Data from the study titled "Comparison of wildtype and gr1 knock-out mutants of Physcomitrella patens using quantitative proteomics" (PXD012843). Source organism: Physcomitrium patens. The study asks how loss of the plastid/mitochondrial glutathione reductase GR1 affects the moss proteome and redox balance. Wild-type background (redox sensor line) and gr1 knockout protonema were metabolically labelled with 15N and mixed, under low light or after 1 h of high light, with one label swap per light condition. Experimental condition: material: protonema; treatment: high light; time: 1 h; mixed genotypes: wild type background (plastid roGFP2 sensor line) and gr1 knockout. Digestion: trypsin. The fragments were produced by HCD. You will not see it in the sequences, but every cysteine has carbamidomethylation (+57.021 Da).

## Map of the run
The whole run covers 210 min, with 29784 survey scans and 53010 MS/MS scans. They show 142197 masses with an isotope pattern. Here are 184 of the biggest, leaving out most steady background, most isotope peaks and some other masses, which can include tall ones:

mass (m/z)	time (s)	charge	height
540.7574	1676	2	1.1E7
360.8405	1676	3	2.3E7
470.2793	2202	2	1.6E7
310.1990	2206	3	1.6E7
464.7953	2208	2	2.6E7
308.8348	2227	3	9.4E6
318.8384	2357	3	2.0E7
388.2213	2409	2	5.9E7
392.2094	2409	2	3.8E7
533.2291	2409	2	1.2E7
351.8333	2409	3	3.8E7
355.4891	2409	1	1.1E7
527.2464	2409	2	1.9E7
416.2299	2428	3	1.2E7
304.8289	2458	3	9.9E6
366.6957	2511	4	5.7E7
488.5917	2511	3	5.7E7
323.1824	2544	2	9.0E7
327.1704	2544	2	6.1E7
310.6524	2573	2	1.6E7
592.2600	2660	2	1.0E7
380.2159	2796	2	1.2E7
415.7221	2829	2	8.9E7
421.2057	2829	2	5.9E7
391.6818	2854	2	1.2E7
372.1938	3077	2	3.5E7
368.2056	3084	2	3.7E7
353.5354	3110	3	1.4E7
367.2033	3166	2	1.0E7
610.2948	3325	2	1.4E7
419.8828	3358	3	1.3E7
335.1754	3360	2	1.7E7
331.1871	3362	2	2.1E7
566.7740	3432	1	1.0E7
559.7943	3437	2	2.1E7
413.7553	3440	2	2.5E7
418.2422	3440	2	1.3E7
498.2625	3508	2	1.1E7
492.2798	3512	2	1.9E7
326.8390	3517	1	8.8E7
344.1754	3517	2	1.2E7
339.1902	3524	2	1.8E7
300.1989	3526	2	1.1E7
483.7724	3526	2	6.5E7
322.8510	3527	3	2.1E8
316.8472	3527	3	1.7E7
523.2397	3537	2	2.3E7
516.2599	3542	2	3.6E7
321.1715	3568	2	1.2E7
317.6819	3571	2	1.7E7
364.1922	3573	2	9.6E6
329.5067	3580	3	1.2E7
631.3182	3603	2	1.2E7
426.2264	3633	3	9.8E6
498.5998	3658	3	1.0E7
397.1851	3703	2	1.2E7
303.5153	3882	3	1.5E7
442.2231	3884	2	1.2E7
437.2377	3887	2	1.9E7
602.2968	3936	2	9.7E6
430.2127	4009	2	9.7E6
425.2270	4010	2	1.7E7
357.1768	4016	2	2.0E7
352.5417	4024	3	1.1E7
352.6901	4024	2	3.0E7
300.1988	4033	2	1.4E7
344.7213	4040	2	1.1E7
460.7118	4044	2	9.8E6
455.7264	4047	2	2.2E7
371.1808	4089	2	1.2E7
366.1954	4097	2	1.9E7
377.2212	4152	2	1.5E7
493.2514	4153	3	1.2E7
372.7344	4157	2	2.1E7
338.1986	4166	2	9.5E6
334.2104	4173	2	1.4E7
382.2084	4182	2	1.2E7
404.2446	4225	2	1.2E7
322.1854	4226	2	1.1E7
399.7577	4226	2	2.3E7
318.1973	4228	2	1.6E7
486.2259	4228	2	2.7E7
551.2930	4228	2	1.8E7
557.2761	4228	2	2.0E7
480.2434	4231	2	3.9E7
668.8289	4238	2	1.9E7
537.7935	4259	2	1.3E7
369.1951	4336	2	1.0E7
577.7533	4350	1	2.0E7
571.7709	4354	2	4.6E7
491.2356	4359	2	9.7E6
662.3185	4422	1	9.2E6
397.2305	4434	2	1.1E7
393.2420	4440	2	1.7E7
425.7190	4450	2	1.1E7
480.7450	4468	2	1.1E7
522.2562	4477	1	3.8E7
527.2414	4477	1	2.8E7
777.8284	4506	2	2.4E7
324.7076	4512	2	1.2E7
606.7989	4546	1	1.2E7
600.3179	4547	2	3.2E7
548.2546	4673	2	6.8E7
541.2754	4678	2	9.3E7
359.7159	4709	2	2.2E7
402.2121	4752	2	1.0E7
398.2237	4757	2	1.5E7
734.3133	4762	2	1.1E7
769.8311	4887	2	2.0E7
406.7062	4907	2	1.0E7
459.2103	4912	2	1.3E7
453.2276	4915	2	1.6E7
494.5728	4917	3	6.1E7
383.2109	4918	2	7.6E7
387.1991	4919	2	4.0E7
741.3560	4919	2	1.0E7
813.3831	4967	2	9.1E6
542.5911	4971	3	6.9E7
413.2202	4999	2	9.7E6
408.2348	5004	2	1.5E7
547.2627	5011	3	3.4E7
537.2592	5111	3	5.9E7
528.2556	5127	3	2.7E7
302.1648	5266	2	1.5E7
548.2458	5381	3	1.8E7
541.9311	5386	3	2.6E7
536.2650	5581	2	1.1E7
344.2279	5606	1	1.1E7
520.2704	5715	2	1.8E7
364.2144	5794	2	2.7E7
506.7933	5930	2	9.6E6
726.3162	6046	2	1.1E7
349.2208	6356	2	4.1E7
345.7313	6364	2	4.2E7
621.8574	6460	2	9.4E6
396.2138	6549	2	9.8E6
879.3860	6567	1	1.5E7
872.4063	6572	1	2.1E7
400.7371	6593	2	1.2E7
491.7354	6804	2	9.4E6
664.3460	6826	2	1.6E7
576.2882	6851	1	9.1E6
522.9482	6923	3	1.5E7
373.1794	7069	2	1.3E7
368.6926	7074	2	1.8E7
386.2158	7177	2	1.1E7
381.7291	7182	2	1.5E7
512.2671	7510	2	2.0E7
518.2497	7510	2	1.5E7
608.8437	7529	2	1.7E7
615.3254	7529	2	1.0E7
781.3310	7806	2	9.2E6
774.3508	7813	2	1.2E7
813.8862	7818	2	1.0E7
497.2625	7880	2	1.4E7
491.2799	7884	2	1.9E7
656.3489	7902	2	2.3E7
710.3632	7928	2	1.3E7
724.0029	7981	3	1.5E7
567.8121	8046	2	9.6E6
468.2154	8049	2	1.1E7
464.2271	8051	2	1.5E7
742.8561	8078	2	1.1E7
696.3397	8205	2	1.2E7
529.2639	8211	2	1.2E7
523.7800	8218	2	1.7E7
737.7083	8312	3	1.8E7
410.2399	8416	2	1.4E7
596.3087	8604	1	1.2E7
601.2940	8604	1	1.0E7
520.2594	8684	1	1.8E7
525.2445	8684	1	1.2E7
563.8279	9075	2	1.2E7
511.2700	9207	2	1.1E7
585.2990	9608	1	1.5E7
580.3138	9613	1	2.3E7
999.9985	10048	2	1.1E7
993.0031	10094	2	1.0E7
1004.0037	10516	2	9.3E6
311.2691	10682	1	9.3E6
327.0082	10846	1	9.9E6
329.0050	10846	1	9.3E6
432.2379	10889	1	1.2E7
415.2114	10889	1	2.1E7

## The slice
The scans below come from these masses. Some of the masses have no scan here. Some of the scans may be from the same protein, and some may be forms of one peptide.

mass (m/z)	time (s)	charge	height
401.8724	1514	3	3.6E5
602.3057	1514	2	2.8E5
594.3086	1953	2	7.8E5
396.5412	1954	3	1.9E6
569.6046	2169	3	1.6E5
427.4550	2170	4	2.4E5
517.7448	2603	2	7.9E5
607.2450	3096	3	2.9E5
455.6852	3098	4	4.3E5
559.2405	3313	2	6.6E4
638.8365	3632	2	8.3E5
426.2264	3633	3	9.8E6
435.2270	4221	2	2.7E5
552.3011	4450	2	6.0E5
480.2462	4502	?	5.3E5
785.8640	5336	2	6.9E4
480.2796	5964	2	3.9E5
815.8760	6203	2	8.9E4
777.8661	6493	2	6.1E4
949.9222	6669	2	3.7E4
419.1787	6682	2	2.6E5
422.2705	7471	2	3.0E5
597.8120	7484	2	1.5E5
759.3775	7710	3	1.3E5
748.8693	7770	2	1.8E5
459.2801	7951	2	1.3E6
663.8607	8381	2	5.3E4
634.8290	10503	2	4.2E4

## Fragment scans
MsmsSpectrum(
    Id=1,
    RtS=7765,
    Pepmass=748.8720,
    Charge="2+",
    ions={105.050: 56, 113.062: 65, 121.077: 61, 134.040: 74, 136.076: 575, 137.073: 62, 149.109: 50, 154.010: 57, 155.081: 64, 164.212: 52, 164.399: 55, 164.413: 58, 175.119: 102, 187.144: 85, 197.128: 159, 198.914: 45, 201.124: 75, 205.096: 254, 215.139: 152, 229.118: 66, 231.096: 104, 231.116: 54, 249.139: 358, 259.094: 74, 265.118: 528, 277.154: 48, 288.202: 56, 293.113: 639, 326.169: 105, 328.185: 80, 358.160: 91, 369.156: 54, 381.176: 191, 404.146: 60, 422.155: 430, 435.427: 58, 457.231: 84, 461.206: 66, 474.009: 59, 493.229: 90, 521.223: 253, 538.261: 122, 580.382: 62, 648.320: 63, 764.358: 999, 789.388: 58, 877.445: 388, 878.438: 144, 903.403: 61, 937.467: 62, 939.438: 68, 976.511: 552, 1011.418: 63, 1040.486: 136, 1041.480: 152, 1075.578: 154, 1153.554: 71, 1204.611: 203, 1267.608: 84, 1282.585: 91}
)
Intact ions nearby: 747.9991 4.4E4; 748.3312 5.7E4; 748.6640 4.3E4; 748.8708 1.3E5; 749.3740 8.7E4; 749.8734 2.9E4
Ranking:
1) YEEVVIPEAYER (near certain)
Source protein: Glucose-6-phosphate 1-dehydrogenase (LOC112276726, A0A2K1IG21)
Fragment ions:
| m/z | ion |
|---|---|
| 136.076 | immonium Y |
| 175.119 | y1 |
| 201.124 | EV-28 internal |
| 229.118 | EV internal |
| 231.096 | EE-28 internal |
| 259.094 | EE internal |
| 265.118 | a2 |
| 293.113 | b2 |
| 328.185 | EVV internal |
| 358.160 | EEV internal |
| 404.146 | b3-18 |
| 422.155 | b3 |
| 457.231 | EEVV internal |
| 461.206 | PEAY internal |
| 493.229 | a4 |
| 521.223 | b4 |
| 538.261 | y4 |
| 764.358 | y6 |
| 877.445 | y7 |
| 976.511 | y8 |
| 1075.578 | y9 |
| 1204.611 | y10 |

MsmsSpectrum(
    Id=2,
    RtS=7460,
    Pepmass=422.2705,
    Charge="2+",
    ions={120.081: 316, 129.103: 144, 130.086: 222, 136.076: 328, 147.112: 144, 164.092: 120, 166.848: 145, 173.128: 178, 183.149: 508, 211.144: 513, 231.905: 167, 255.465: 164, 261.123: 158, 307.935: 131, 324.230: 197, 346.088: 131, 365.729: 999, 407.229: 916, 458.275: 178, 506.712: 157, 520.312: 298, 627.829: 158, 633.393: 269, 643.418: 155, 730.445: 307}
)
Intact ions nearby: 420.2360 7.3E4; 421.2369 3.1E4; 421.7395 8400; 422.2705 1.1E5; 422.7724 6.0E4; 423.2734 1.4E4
Ranking:
1) IPLLPYK (near certain)
Source protein: Glucose-6-phosphate 1-dehydrogenase (LOC112276726, A0A2K1IG21)
Fragment ions:
| m/z | ion |
|---|---|
| 129.103 | y1-18 |
| 130.086 | y1-17 |
| 136.076 | immonium Y |
| 147.112 | y1 |
| 183.149 | a2 |
| 211.144 | b2 |
| 261.123 | PY internal |
| 324.230 | b3 |
| 365.729 | y6^2 |
| 407.229 | y3 |
| 520.312 | y4 |
| 633.393 | y5 |
| 730.445 | y6 |

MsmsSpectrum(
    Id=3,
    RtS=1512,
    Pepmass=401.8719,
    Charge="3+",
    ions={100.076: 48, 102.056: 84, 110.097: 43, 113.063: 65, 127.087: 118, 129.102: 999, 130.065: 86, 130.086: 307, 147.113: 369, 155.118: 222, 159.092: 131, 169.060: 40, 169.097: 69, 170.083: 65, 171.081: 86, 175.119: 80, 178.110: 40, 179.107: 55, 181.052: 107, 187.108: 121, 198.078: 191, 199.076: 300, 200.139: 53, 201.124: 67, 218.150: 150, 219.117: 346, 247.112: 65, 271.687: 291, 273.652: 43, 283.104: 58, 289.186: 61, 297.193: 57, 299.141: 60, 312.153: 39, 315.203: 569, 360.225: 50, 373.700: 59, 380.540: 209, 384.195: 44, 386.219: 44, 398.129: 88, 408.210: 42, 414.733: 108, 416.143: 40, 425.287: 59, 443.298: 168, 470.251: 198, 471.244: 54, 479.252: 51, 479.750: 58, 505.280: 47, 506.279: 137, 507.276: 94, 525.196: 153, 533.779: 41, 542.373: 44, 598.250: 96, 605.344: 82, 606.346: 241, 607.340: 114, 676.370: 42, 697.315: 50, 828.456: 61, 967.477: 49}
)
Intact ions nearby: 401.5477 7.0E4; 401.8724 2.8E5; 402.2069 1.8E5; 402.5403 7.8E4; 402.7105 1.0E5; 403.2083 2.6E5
Ranking:
1) M[Oxidation]VEGNDVKPAK (near certain)
Source protein: Uncharacterized protein (LOC112276417, A9SPH7)
Fragment ions:
| m/z | ion |
|---|---|
| 102.056 | immonium E |
| 129.102 | y1-18 |
| 130.086 | y1-17 |
| 147.113 | y1 |
| 200.139 | y2-18 |
| 201.124 | y2-17 |
| 218.150 | y2 |
| 219.117 | a2 |
| 247.112 | b2 |
| 271.687 | y5^2 |
| 297.193 | y3-18 |
| 312.153 | b3-64 |
| 315.203 | y3 |
| 380.540 | p-64^3 |
| 386.219 | y7^2 |
| 414.733 | y8^2 |
| 416.143 | EGND internal |
| 425.287 | y4-18 |
| 443.298 | y4 |
| 470.251 | y9-18^2 |
| 479.252 | y9^2 |
| 479.750 | y9^2 M+1 |
| 542.373 | y5 |
| 598.250 | b6-64 |
| 697.315 | b7-64 |
| 828.456 | y8 |

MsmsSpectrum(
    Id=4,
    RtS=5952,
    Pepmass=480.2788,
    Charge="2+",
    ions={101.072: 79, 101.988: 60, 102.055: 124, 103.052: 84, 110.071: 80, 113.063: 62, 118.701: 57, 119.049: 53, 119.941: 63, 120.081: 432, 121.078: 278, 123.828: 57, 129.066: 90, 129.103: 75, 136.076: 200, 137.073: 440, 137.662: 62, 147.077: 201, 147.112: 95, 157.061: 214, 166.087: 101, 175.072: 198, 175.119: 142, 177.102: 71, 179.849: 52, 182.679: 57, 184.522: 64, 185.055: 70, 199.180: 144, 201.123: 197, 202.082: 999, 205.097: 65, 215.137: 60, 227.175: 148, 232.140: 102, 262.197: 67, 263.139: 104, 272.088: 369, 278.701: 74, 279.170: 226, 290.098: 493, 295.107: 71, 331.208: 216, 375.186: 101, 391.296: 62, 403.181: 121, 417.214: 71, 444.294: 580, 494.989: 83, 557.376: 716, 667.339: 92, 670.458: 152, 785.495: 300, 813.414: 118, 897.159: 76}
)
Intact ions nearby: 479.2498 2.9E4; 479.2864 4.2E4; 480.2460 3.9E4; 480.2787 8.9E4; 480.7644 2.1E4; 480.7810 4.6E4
Ranking:
1) SSDIIIVGR (near certain)
Source protein: Uridine 5'-monophosphate synthase (LOC112280381, A9RSH8)
Fragment ions:
| m/z | ion |
|---|---|
| 147.077 | a2 |
| 157.061 | b2-18 |
| 175.072 | b2 |
| 175.119 | y1 |
| 199.180 | II-28 internal |
| 227.175 | II internal |
| 232.140 | y2 |
| 272.088 | b3-18 |
| 290.098 | b3 |
| 331.208 | y3 |
| 375.186 | a4 |
| 403.181 | b4 |
| 444.294 | y4 |
| 557.376 | y5 |
| 670.458 | y6 |
| 785.495 | y7 |

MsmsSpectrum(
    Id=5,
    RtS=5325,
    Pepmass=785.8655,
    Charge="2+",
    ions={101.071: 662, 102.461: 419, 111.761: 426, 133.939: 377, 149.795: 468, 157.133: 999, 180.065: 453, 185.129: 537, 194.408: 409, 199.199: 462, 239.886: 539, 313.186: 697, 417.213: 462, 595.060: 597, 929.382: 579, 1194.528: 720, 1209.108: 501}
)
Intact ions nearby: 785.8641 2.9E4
Ranking:
1) AIQSELDM[Oxidation]SYNQR (very likely)
Source protein: Glucose-6-phosphate 1-dehydrogenase (LOC112276726, A0A2K1IG21)
Fragment ions:
| m/z | ion |
|---|---|
| 101.071 | immonium Q |
| 157.133 | a2 |
| 185.129 | b2 |
| 313.186 | b3 |
| 417.213 | y3 |
| 929.382 | y7 |

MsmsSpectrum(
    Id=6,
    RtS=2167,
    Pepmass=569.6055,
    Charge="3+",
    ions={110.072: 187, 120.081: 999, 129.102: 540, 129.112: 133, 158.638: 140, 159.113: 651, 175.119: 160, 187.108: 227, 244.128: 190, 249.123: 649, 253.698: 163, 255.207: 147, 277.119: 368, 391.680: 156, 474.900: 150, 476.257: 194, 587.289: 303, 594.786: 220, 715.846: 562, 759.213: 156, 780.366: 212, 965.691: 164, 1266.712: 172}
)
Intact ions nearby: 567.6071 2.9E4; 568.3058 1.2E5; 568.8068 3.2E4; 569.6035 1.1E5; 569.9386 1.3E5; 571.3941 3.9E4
Ranking:
1) FELEKDDKDSSTHR (very likely)
Source protein: Glucose-6-phosphate 1-dehydrogenase (LOC112276726, A0A2K1IG21)
Fragment ions:
| m/z | ion |
|---|---|
| 110.072 | immonium H |
| 120.081 | immonium F |
| 129.112 | immonium R |
| 175.119 | y1 |
| 244.128 | KD internal |
| 249.123 | a2 |
| 277.119 | b2 |
| 587.289 | y5 |
| 594.786 | y10^2 |
| 715.846 | y12^2 |
| 780.366 | y13^2 |

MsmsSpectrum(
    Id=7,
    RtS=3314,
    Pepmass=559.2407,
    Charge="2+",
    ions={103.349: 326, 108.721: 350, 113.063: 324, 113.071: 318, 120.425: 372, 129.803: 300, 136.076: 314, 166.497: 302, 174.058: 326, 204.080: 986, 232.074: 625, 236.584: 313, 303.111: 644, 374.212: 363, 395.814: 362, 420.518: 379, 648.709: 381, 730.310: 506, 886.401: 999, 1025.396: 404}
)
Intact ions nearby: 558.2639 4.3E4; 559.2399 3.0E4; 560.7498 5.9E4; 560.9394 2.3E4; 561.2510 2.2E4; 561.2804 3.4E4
Ranking:
1) CAAYYDAGAR (very likely)
Source protein: Fructose-bisphosphate aldolase (LOC112286803, A9SKS8)
Fragment ions:
| m/z | ion |
|---|---|
| 136.076 | immonium Y |
| 204.080 | a2 |
| 232.074 | b2 |
| 303.111 | b3 |
| 374.212 | y4 |
| 886.401 | y8 |

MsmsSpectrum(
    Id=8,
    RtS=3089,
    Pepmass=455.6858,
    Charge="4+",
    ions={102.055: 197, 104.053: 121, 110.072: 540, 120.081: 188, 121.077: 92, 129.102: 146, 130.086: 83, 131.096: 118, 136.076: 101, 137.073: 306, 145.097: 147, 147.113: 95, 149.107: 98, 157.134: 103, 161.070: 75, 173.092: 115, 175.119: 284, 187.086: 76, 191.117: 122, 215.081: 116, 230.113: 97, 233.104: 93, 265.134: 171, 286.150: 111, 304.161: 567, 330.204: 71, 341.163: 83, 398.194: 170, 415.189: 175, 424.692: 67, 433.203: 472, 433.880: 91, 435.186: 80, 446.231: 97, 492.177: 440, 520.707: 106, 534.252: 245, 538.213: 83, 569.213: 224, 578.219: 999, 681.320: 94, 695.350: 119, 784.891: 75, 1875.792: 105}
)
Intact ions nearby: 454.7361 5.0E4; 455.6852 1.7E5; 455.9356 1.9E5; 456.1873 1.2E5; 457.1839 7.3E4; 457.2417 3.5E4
Ranking:
1) TAHDFESHDDMTEER (near certain)
Source protein: Photosystem I P700 chlorophyll a apoprotein A2 (psaB, Q8MFA2)
Fragment ions:
| m/z | ion |
|---|---|
| 102.055 | immonium E |
| 104.053 | immonium M |
| 110.072 | immonium H |
| 120.081 | immonium F |
| 145.097 | a2 |
| 173.092 | b2 |
| 175.119 | y1 |
| 286.150 | y2-18 |
| 304.161 | y2 |
| 415.189 | y3-18 |
| 433.203 | y3 |
| 520.707 | b9^2 |
| 534.252 | y4 |
| 569.213 | b10-18^2 |
| 578.219 | b10^2 |

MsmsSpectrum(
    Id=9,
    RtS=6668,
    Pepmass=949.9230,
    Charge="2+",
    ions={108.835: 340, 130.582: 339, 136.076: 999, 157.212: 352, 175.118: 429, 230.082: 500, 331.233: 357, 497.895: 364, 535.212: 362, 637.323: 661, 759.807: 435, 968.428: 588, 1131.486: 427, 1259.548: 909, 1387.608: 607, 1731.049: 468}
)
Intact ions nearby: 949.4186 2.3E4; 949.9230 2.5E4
Ranking:
1) VTYM[Oxidation]QGAYDTDEGYIR as its M+1 isotope (very likely)
Source protein: Glucose-6-phosphate 1-dehydrogenase (LOC112276726, A0A2K1IG21)
Fragment ions:
| m/z | ion |
|---|---|
| 136.076 | immonium Y |
| 175.118 | y1 |
| 637.323 | y5 |
| 968.428 | y8 |
| 1131.486 | y9 |
| 1259.548 | y11 |
| 1387.608 | y12 |

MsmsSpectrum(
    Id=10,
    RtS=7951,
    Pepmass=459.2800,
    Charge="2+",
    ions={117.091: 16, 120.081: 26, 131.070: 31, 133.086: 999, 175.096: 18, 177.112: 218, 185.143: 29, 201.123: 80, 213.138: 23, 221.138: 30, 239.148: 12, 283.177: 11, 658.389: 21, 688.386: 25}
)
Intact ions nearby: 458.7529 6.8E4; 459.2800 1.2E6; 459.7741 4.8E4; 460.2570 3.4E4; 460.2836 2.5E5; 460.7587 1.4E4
Ranking: no peptide assigned

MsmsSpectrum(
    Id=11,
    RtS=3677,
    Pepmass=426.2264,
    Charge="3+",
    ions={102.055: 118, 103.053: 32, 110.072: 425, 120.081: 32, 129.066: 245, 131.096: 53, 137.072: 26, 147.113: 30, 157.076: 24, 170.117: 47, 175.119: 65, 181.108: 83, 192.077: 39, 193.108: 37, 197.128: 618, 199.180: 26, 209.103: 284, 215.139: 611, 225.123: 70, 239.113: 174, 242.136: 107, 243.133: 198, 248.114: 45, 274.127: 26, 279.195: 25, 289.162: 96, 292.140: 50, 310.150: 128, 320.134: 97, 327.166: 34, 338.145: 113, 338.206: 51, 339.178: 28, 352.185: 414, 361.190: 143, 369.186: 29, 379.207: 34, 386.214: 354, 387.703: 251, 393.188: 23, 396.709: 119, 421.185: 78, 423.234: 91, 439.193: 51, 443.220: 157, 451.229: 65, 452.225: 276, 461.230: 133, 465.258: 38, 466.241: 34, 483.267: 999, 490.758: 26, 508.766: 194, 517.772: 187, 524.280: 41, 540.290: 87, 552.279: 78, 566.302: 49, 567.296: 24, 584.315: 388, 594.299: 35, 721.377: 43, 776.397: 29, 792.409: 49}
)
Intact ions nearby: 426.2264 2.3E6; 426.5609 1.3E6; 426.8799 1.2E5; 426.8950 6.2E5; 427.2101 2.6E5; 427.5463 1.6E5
Ranking:
1) EILEAHTPPGGR (near certain)
Source protein: Photosystem I P700 chlorophyll a apoprotein A2 (psaB, Q8MFA2)
Fragment ions:
| m/z | ion |
|---|---|
| 102.055 | a1 |
| 110.072 | immonium H |
| 175.119 | y1 |
| 181.108 | AH-28 internal |
| 209.103 | AH internal |
| 215.139 | a2 |
| 225.123 | b2-18 |
| 239.113 | HT internal |
| 242.136 | y5^2 |
| 243.133 | b2 |
| 289.162 | y3 |
| 292.140 | AHT-18 internal |
| 310.150 | AHT internal |
| 320.134 | EAH-18 internal |
| 338.145 | EAH internal |
| 338.206 | b3-18 |
| 352.185 | y7-18^2 |
| 361.190 | y7^2 |
| 369.186 | y4-17 |
| 386.214 | y4 |
| 387.703 | y8-18^2 |
| 396.709 | y8^2 |
| 439.193 | EAHT internal |
| 451.229 | LEAH internal |
| 452.225 | y9-18^2 |
| 461.230 | y9^2 |
| 466.241 | y5-17 |
| 483.267 | y5 |
| 508.766 | y10-18^2 |
| 517.772 | y10^2 |
| 566.302 | y6-18 |
| 584.315 | y6 |
| 721.377 | y7 |
| 776.397 | b7-18 |
| 792.409 | y8 |

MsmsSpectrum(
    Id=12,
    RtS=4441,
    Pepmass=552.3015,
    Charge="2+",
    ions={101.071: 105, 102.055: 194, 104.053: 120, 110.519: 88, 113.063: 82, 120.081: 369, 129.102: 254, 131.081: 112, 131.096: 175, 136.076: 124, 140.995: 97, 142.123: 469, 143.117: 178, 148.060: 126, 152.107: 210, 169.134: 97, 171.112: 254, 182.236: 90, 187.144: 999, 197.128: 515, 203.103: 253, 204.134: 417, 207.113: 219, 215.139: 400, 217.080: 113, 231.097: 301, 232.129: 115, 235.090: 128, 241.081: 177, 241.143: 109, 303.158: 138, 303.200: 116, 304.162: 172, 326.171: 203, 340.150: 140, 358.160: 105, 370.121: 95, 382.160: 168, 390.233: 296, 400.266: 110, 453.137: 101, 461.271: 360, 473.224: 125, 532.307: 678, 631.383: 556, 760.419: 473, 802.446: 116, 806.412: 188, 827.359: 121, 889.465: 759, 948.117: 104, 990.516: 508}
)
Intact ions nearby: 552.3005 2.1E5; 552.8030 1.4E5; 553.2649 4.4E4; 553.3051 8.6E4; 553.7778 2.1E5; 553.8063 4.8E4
Ranking:
1) LTEEVAASVGK (near certain)
Source protein: Uridine 5'-monophosphate synthase (LOC112280381, A9RSH8)
Fragment ions:
| m/z | ion |
|---|---|
| 102.055 | immonium E |
| 129.102 | y1-18 |
| 143.117 | VA-28 internal |
| 171.112 | VA internal |
| 187.144 | a2 |
| 197.128 | b2-18 |
| 203.103 | TE-28 internal |
| 204.134 | y2 |
| 215.139 | b2 |
| 231.097 | TE internal |
| 303.200 | y3 |
| 326.171 | b3-18 |
| 340.150 | EEV-18 internal |
| 358.160 | EEV internal |
| 390.233 | y4 |
| 461.271 | y5 |
| 473.224 | b4 |
| 532.307 | y6 |
| 631.383 | y7 |
| 760.419 | y8 |
| 889.465 | y9 |
| 990.516 | y10 |

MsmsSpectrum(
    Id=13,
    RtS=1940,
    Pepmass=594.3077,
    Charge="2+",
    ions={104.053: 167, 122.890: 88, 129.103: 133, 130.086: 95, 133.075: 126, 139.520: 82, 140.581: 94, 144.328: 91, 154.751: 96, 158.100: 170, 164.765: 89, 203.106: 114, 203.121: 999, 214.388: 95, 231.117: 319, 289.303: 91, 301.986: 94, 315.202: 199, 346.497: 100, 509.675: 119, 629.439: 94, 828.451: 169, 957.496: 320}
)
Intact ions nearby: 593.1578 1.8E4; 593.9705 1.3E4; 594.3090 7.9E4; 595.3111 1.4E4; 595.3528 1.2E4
Compared with scan 3, the neutral mass is about 15.99 Da lighter. Shared peaks include that scan's y3 and y8. Moved by the same mass: scan 3's b2 to 231.117.
Ranking:
1) MVEGNDVKPAK (very likely)
Source protein: Uncharacterized protein (LOC112276417, A9SPH7)
Fragment ions:
| m/z | ion |
|---|---|
| 104.053 | immonium M |
| 129.103 | y1-18 |
| 130.086 | y1-17 |
| 203.121 | a2 |
| 231.117 | b2 |
| 315.202 | y3 |
| 828.451 | y8 |
| 957.496 | y9 |

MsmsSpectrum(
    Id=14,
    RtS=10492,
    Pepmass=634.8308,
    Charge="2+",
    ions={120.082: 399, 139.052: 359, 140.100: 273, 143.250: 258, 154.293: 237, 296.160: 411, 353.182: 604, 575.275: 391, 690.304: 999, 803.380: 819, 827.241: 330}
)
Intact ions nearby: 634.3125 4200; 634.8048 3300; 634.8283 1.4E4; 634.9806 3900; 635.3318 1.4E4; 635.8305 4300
Ranking:
1) [Gln->pyro-Glu]-QLAGLLDEAEAR (very likely)
Source protein: TCHQD class glutathione S-transferase (LOC112290949, A0A7I4ANA2)
Fragment ions:
| m/z | ion |
|---|---|
| 296.160 | b3 |
| 353.182 | b4 |
| 575.275 | y5 |
| 690.304 | y6 |
| 803.380 | y7 |

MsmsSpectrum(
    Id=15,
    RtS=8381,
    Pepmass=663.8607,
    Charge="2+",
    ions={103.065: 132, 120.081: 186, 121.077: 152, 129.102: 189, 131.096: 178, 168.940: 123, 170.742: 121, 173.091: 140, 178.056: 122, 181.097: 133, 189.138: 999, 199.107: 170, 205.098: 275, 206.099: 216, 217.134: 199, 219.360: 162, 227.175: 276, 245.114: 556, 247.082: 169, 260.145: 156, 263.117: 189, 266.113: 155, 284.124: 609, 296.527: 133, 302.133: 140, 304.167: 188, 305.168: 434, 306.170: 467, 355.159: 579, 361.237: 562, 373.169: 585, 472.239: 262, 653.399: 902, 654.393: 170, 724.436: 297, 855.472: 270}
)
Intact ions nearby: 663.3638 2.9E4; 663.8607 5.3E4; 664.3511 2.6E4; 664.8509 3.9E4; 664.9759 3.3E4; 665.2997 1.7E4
Ranking:
1) [Acetyl]-GTTAVMAPPALQK (very likely)
Source protein: Glucose-6-phosphate 1-dehydrogenase (LOC112276726, A0A2K1IG21)
Fragment ions:
| m/z | ion |
|---|---|
| 129.102 | y1-18 |
| 173.091 | a2 |
| 284.124 | b3-18 |
| 302.133 | b3 |
| 355.159 | b4-18 |
| 373.169 | b4 |
| 472.239 | b5 |
| 653.399 | y6 |
| 724.436 | y7 |
| 855.472 | y8 |

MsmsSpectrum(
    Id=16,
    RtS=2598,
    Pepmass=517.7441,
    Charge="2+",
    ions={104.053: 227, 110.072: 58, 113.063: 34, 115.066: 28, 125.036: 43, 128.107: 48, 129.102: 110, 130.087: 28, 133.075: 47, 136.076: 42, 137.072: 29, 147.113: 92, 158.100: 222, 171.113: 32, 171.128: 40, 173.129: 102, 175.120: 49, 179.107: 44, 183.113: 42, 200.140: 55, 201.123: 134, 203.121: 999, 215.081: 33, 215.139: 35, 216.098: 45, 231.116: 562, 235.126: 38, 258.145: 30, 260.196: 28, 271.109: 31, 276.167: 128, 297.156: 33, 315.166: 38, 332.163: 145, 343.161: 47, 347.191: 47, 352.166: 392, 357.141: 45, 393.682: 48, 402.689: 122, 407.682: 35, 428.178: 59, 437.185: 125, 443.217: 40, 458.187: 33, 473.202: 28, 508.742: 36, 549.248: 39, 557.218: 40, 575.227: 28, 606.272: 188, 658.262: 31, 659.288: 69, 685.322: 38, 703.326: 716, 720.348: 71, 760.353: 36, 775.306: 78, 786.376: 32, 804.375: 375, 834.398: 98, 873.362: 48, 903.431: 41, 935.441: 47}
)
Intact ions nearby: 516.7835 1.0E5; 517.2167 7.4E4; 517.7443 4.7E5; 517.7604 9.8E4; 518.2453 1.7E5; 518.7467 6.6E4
Ranking:
1) MVTPGSDAEK (near certain)
Source protein: Fructose-bisphosphate aldolase (LOC112286803, A9SKS8)
Fragment ions:
| m/z | ion |
|---|---|
| 104.053 | immonium M |
| 129.102 | y1-18 |
| 130.087 | y1-17 |
| 147.113 | y1 |
| 173.129 | VT-28 internal |
| 183.113 | VT-18 internal |
| 201.123 | VT internal |
| 203.121 | a2 |
| 231.116 | b2 |
| 258.145 | y2-18 |
| 332.163 | b3 |
| 343.161 | y7-18^2 |
| 347.191 | y3 |
| 352.166 | y7^2 |
| 357.141 | PGSD internal |
| 393.682 | y8-18^2 |
| 402.689 | y8^2 |
| 428.178 | PGSDA internal |
| 443.217 | y9-18^2 |
| 508.742 | p-18^2 |
| 549.248 | y5 |
| 557.218 | PGSDAE internal |
| 606.272 | y6 |
| 685.322 | y7-18 |
| 703.326 | y7 |
| 804.375 | y8 |
| 903.431 | y9 |

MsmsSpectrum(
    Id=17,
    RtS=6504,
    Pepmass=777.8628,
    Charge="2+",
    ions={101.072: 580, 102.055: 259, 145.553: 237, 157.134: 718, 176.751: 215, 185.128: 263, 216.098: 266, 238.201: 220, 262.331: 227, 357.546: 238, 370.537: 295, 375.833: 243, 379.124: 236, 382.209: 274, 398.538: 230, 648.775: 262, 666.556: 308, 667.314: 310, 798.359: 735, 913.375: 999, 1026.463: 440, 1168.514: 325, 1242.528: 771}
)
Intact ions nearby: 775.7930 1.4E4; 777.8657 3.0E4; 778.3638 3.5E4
Ranking:
1) AIQSELDMSYNQR (near certain)
Source protein: Glucose-6-phosphate 1-dehydrogenase (LOC112276726, A0A2K1IG21)
Fragment ions:
| m/z | ion |
|---|---|
| 101.072 | immonium Q |
| 102.055 | immonium E |
| 157.134 | a2 |
| 185.128 | b2 |
| 216.098 | QS internal |
| 382.209 | b4-18 |
| 667.314 | y5 |
| 798.359 | y6 |
| 913.375 | y7 |
| 1026.463 | y8 |
| 1242.528 | y10 |

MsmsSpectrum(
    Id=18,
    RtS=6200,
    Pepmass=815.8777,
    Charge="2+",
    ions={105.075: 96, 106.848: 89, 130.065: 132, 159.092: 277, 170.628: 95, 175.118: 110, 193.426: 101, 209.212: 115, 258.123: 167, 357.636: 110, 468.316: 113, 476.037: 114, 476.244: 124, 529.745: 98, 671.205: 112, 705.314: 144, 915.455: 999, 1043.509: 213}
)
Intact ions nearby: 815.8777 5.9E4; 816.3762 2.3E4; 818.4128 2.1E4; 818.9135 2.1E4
Ranking:
1) WADSQGAPLGGDSVDR (very likely)
Source protein: TCHQD class glutathione S-transferase (LOC112290949, A0A7I4ANA2)
Fragment ions:
| m/z | ion |
|---|---|
| 159.092 | immonium W |
| 175.118 | y1 |
| 258.123 | b2 |
| 476.244 | y4 |
| 705.314 | y7 |
| 915.455 | y9 |
| 1043.509 | y11 |

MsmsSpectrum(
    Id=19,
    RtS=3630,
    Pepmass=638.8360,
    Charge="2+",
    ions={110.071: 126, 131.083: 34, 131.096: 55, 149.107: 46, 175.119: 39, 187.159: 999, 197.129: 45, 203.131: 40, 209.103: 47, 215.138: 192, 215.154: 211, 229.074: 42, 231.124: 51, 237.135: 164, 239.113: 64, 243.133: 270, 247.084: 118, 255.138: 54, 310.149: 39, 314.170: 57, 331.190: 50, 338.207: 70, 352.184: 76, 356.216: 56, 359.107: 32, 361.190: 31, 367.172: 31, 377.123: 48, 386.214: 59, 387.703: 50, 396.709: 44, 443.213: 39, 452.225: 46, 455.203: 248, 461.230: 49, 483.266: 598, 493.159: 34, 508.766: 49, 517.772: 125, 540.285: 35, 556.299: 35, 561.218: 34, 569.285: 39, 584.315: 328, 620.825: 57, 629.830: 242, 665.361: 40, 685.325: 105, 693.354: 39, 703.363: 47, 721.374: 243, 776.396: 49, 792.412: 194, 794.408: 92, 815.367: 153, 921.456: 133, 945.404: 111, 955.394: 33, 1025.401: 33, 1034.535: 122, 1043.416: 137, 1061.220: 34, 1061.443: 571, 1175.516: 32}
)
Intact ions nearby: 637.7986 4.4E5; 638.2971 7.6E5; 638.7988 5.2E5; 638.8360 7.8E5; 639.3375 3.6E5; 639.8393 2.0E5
Same neutral mass as scan 11, in a different charge state. The peaks in common include that scan's y5, y6, y7, y7^2, y8, y8^2, y9^2 and y10^2.
Ranking:
1) EILEAHTPPGGR (near certain)
Source protein: Photosystem I P700 chlorophyll a apoprotein A2 (psaB, Q8MFA2)
Fragment ions:
| m/z | ion |
|---|---|
| 110.071 | immonium H |
| 175.119 | y1 |
| 209.103 | AH internal |
| 215.138 | a2 |
| 239.113 | HT internal |
| 243.133 | b2 |
| 310.149 | AHT internal |
| 314.170 | LEA internal |
| 338.207 | b3-18 |
| 352.184 | y7-18^2 |
| 356.216 | b3 |
| 361.190 | y7^2 |
| 386.214 | y4 |
| 387.703 | y8-18^2 |
| 396.709 | y8^2 |
| 452.225 | y9-18^2 |
| 461.230 | y9^2 |
| 483.266 | y5 |
| 508.766 | y10-18^2 |
| 517.772 | y10^2 |
| 556.299 | b5 |
| 584.315 | y6 |
| 629.830 | p-18^2 |
| 665.361 | a6 |
| 693.354 | b6 |
| 703.363 | y7-18 |
| 721.374 | y7 |
| 776.396 | b7-18 |
| 792.412 | y8 |
| 794.408 | b7 |
| 921.456 | y9 |
| 1034.535 | y10 |

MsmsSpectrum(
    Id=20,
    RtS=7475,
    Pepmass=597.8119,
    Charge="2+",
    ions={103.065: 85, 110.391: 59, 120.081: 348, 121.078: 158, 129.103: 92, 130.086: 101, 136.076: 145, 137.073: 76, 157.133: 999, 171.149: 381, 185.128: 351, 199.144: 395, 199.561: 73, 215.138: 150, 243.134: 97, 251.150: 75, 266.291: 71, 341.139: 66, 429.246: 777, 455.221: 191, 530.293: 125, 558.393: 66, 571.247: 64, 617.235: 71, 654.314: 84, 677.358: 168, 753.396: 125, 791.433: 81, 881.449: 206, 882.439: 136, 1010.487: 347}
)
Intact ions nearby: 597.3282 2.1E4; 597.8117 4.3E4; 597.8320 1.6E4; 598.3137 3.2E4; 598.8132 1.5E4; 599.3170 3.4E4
Ranking:
1) AIEGFFTPGQK (near certain)
Source protein: Uridine 5'-monophosphate synthase (LOC112280381, A9RSH8)
Fragment ions:
| m/z | ion |
|---|---|
| 120.081 | immonium F |
| 129.103 | y1-18 |
| 130.086 | y1-17 |
| 157.133 | a2 |
| 185.128 | b2 |
| 215.138 | IE-28 internal |
| 243.134 | IE internal |
| 429.246 | y4 |
| 530.293 | y5 |
| 677.358 | y6 |
| 881.449 | y8 |
| 1010.487 | y9 |

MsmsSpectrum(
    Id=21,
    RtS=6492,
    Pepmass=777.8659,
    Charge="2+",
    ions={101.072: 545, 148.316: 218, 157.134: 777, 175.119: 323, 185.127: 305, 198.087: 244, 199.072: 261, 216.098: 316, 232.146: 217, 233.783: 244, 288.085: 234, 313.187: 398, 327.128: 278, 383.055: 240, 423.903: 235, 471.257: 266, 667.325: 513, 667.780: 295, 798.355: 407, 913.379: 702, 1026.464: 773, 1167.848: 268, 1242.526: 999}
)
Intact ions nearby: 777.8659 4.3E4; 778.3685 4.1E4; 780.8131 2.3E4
The same precursor as scan 17 and at about the same time. The peaks in common include that scan's b2, y5, y6, y7, y8 and y10.
Ranking:
1) AIQSELDMSYNQR (near certain)
Source protein: Glucose-6-phosphate 1-dehydrogenase (LOC112276726, A0A2K1IG21)
Fragment ions:
| m/z | ion |
|---|---|
| 101.072 | immonium Q |
| 157.134 | a2 |
| 175.119 | y1 |
| 185.127 | b2 |
| 198.087 | QS-18 internal |
| 216.098 | QS internal |
| 313.187 | b3 |
| 667.325 | y5 |
| 798.355 | y6 |
| 913.379 | y7 |
| 1026.464 | y8 |
| 1242.526 | y10 |

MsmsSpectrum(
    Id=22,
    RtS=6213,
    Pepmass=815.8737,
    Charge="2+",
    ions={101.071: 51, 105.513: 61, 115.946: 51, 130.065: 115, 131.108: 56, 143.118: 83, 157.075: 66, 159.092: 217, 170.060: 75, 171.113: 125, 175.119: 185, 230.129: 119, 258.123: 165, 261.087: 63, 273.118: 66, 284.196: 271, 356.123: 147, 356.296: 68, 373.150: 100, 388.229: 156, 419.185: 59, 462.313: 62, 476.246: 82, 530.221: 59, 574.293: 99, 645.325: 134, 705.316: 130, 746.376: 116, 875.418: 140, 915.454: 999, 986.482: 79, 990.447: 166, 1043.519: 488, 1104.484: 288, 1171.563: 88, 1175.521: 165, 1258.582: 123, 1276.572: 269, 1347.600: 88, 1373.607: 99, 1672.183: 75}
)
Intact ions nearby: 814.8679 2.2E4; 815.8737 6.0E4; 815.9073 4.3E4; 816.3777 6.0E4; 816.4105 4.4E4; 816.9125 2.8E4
Same precursor as scan 18 and at about the same time. Recurring here: that scan's b2, y1, y4, y7, y9 and y11.
Ranking:
1) WADSQGAPLGGDSVDR (near certain)
Source protein: TCHQD class glutathione S-transferase (LOC112290949, A0A7I4ANA2)
Fragment ions:
| m/z | ion |
|---|---|
| 101.071 | immonium Q |
| 159.092 | immonium W |
| 175.119 | y1 |
| 230.129 | a2 |
| 258.123 | b2 |
| 273.118 | y2-17 |
| 373.150 | b3 |
| 476.246 | y4 |
| 705.316 | y7 |
| 915.454 | y9 |
| 986.482 | y10 |
| 1043.519 | y11 |
| 1171.563 | y12 |
Looks chimeric with: GLLATANDETAADAAAR/2 at m/z 815.91, with b2 171.113, b3 284.196, y4 388.229, y6 574.293, y8 746.376, y9 875.418, y10 990.447, y11 1104.484, y12 1175.521, y13 1276.572

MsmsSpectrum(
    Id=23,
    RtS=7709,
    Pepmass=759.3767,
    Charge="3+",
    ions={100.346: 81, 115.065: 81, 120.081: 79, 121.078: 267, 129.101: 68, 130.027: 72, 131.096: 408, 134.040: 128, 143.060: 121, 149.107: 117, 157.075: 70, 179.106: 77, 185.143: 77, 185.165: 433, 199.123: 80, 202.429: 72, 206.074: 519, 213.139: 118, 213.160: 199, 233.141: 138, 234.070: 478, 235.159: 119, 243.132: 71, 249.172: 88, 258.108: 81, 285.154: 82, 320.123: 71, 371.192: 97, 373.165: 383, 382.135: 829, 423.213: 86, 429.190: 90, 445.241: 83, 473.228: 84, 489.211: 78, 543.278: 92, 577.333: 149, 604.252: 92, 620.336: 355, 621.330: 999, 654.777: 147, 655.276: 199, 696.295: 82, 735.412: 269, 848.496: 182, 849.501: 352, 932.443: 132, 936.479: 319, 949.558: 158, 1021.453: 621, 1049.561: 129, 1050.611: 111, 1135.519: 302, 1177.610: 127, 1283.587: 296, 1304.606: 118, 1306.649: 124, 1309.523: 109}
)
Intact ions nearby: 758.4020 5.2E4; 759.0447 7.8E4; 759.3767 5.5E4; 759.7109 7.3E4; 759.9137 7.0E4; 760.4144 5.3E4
Ranking:
1) ELDANTDYYIDLLASGTGKSK as its M+2 isotope (toss-up)
2) ELDAN[Deamidated]TDYYIDLLASGTGKSK as its M+1 isotope (long shot)
Source protein: ATP-dependent Clp protease proteolytic subunit (LOC112293549, A0A2K1J942), if the peptide is right
Fragment ions (first sequence):
| m/z | ion |
|---|---|
| 129.101 | y1-18 |
| 243.132 | b2 |
| 429.190 | b4 |
| 577.333 | y6 |
| 735.412 | y8 |
| 848.496 | y9 |
| 849.501 | y9 M+1 |

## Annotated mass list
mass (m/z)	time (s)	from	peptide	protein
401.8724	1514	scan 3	M[Oxidation]VEGNDVKPAK	Uncharacterized protein (A9SPH7)
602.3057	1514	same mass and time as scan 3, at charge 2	M[Oxidation]VEGNDVKPAK	Uncharacterized protein (A9SPH7)
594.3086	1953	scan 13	MVEGNDVKPAK	Uncharacterized protein (A9SPH7)
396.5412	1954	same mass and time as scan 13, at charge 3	MVEGNDVKPAK	Uncharacterized protein (A9SPH7)
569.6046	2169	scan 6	FELEKDDKDSSTHR	Glucose-6-phosphate 1-dehydrogenase (A0A2K1IG21)
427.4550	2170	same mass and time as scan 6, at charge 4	FELEKDDKDSSTHR	Glucose-6-phosphate 1-dehydrogenase (A0A2K1IG21)
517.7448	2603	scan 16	MVTPGSDAEK	Fructose-bisphosphate aldolase (A9SKS8)
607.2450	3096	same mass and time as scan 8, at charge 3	TAHDFESHDDMTEER	psaB
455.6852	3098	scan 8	TAHDFESHDDMTEER	psaB
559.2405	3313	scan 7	CAAYYDAGAR	Fructose-bisphosphate aldolase (A9SKS8)
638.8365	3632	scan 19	EILEAHTPPGGR	psaB
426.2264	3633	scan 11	EILEAHTPPGGR	psaB
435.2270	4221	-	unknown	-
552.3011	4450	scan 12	LTEEVAASVGK	Uridine 5'-monophosphate synthase (A9RSH8)
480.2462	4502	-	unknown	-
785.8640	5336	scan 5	AIQSELDM[Oxidation]SYNQR	Glucose-6-phosphate 1-dehydrogenase (A0A2K1IG21)
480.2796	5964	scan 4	SSDIIIVGR	Uridine 5'-monophosphate synthase (A9RSH8)
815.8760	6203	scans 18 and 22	WADSQGAPLGGDSVDR	TCHQD class glutathione S-transferase (A0A7I4ANA2)
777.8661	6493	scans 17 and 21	AIQSELDMSYNQR	Glucose-6-phosphate 1-dehydrogenase (A0A2K1IG21)
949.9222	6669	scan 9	VTYM[Oxidation]QGAYDTDEGYIR as its M+1 isotope	Glucose-6-phosphate 1-dehydrogenase (A0A2K1IG21)
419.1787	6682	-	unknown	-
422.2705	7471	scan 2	IPLLPYK	Glucose-6-phosphate 1-dehydrogenase (A0A2K1IG21)
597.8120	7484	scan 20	AIEGFFTPGQK	Uridine 5'-monophosphate synthase (A9RSH8)
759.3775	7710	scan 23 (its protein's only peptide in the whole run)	ELDANTDYYIDLLASGTGKSK as its M+2 isotope (uncertain)	ATP-dependent Clp protease proteolytic subunit (A0A2K1J942), if the peptide is right (rests on one peptide)
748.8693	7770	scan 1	YEEVVIPEAYER	Glucose-6-phosphate 1-dehydrogenase (A0A2K1IG21)
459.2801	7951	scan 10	unknown	-
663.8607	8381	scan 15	[Acetyl]-GTTAVMAPPALQK	Glucose-6-phosphate 1-dehydrogenase (A0A2K1IG21)
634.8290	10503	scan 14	[Gln->pyro-Glu]-QLAGLLDEAEAR	TCHQD class glutathione S-transferase (A0A7I4ANA2)

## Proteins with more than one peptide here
- Scans 1, 2, 5, 6, 9, 15, 17 and 21: 6 peptides of Glucose-6-phosphate 1-dehydrogenase (LOC112276726, A0A2K1IG21). These scans cover residues 2-14, 110-125, 133-146, 415-439 and 477-483 of its 514 residues.
- Scans 4, 12 and 20: 3 peptides of Uridine 5'-monophosphate synthase (LOC112280381, A9RSH8). These scans cover residues 104-114, 185-195 and 441-449 of its 476 residues.
- Scans 7 and 16: 2 peptides of Fructose-bisphosphate aldolase (LOC112286803, A9SKS8). These scans cover residues 130-139 and 228-237 of its 356 residues.
- Scans 8, 11 and 19: 2 peptides of Photosystem I P700 chlorophyll a apoprotein A2 (psaB, Q8MFA2). These scans cover residues 27-41 and 303-314 of its 734 residues.
- Scans 14, 18 and 22: 2 peptides of TCHQD class glutathione S-transferase (LOC112290949, A0A7I4ANA2). These scans cover residues 137-152 and 232-243 of its 331 residues.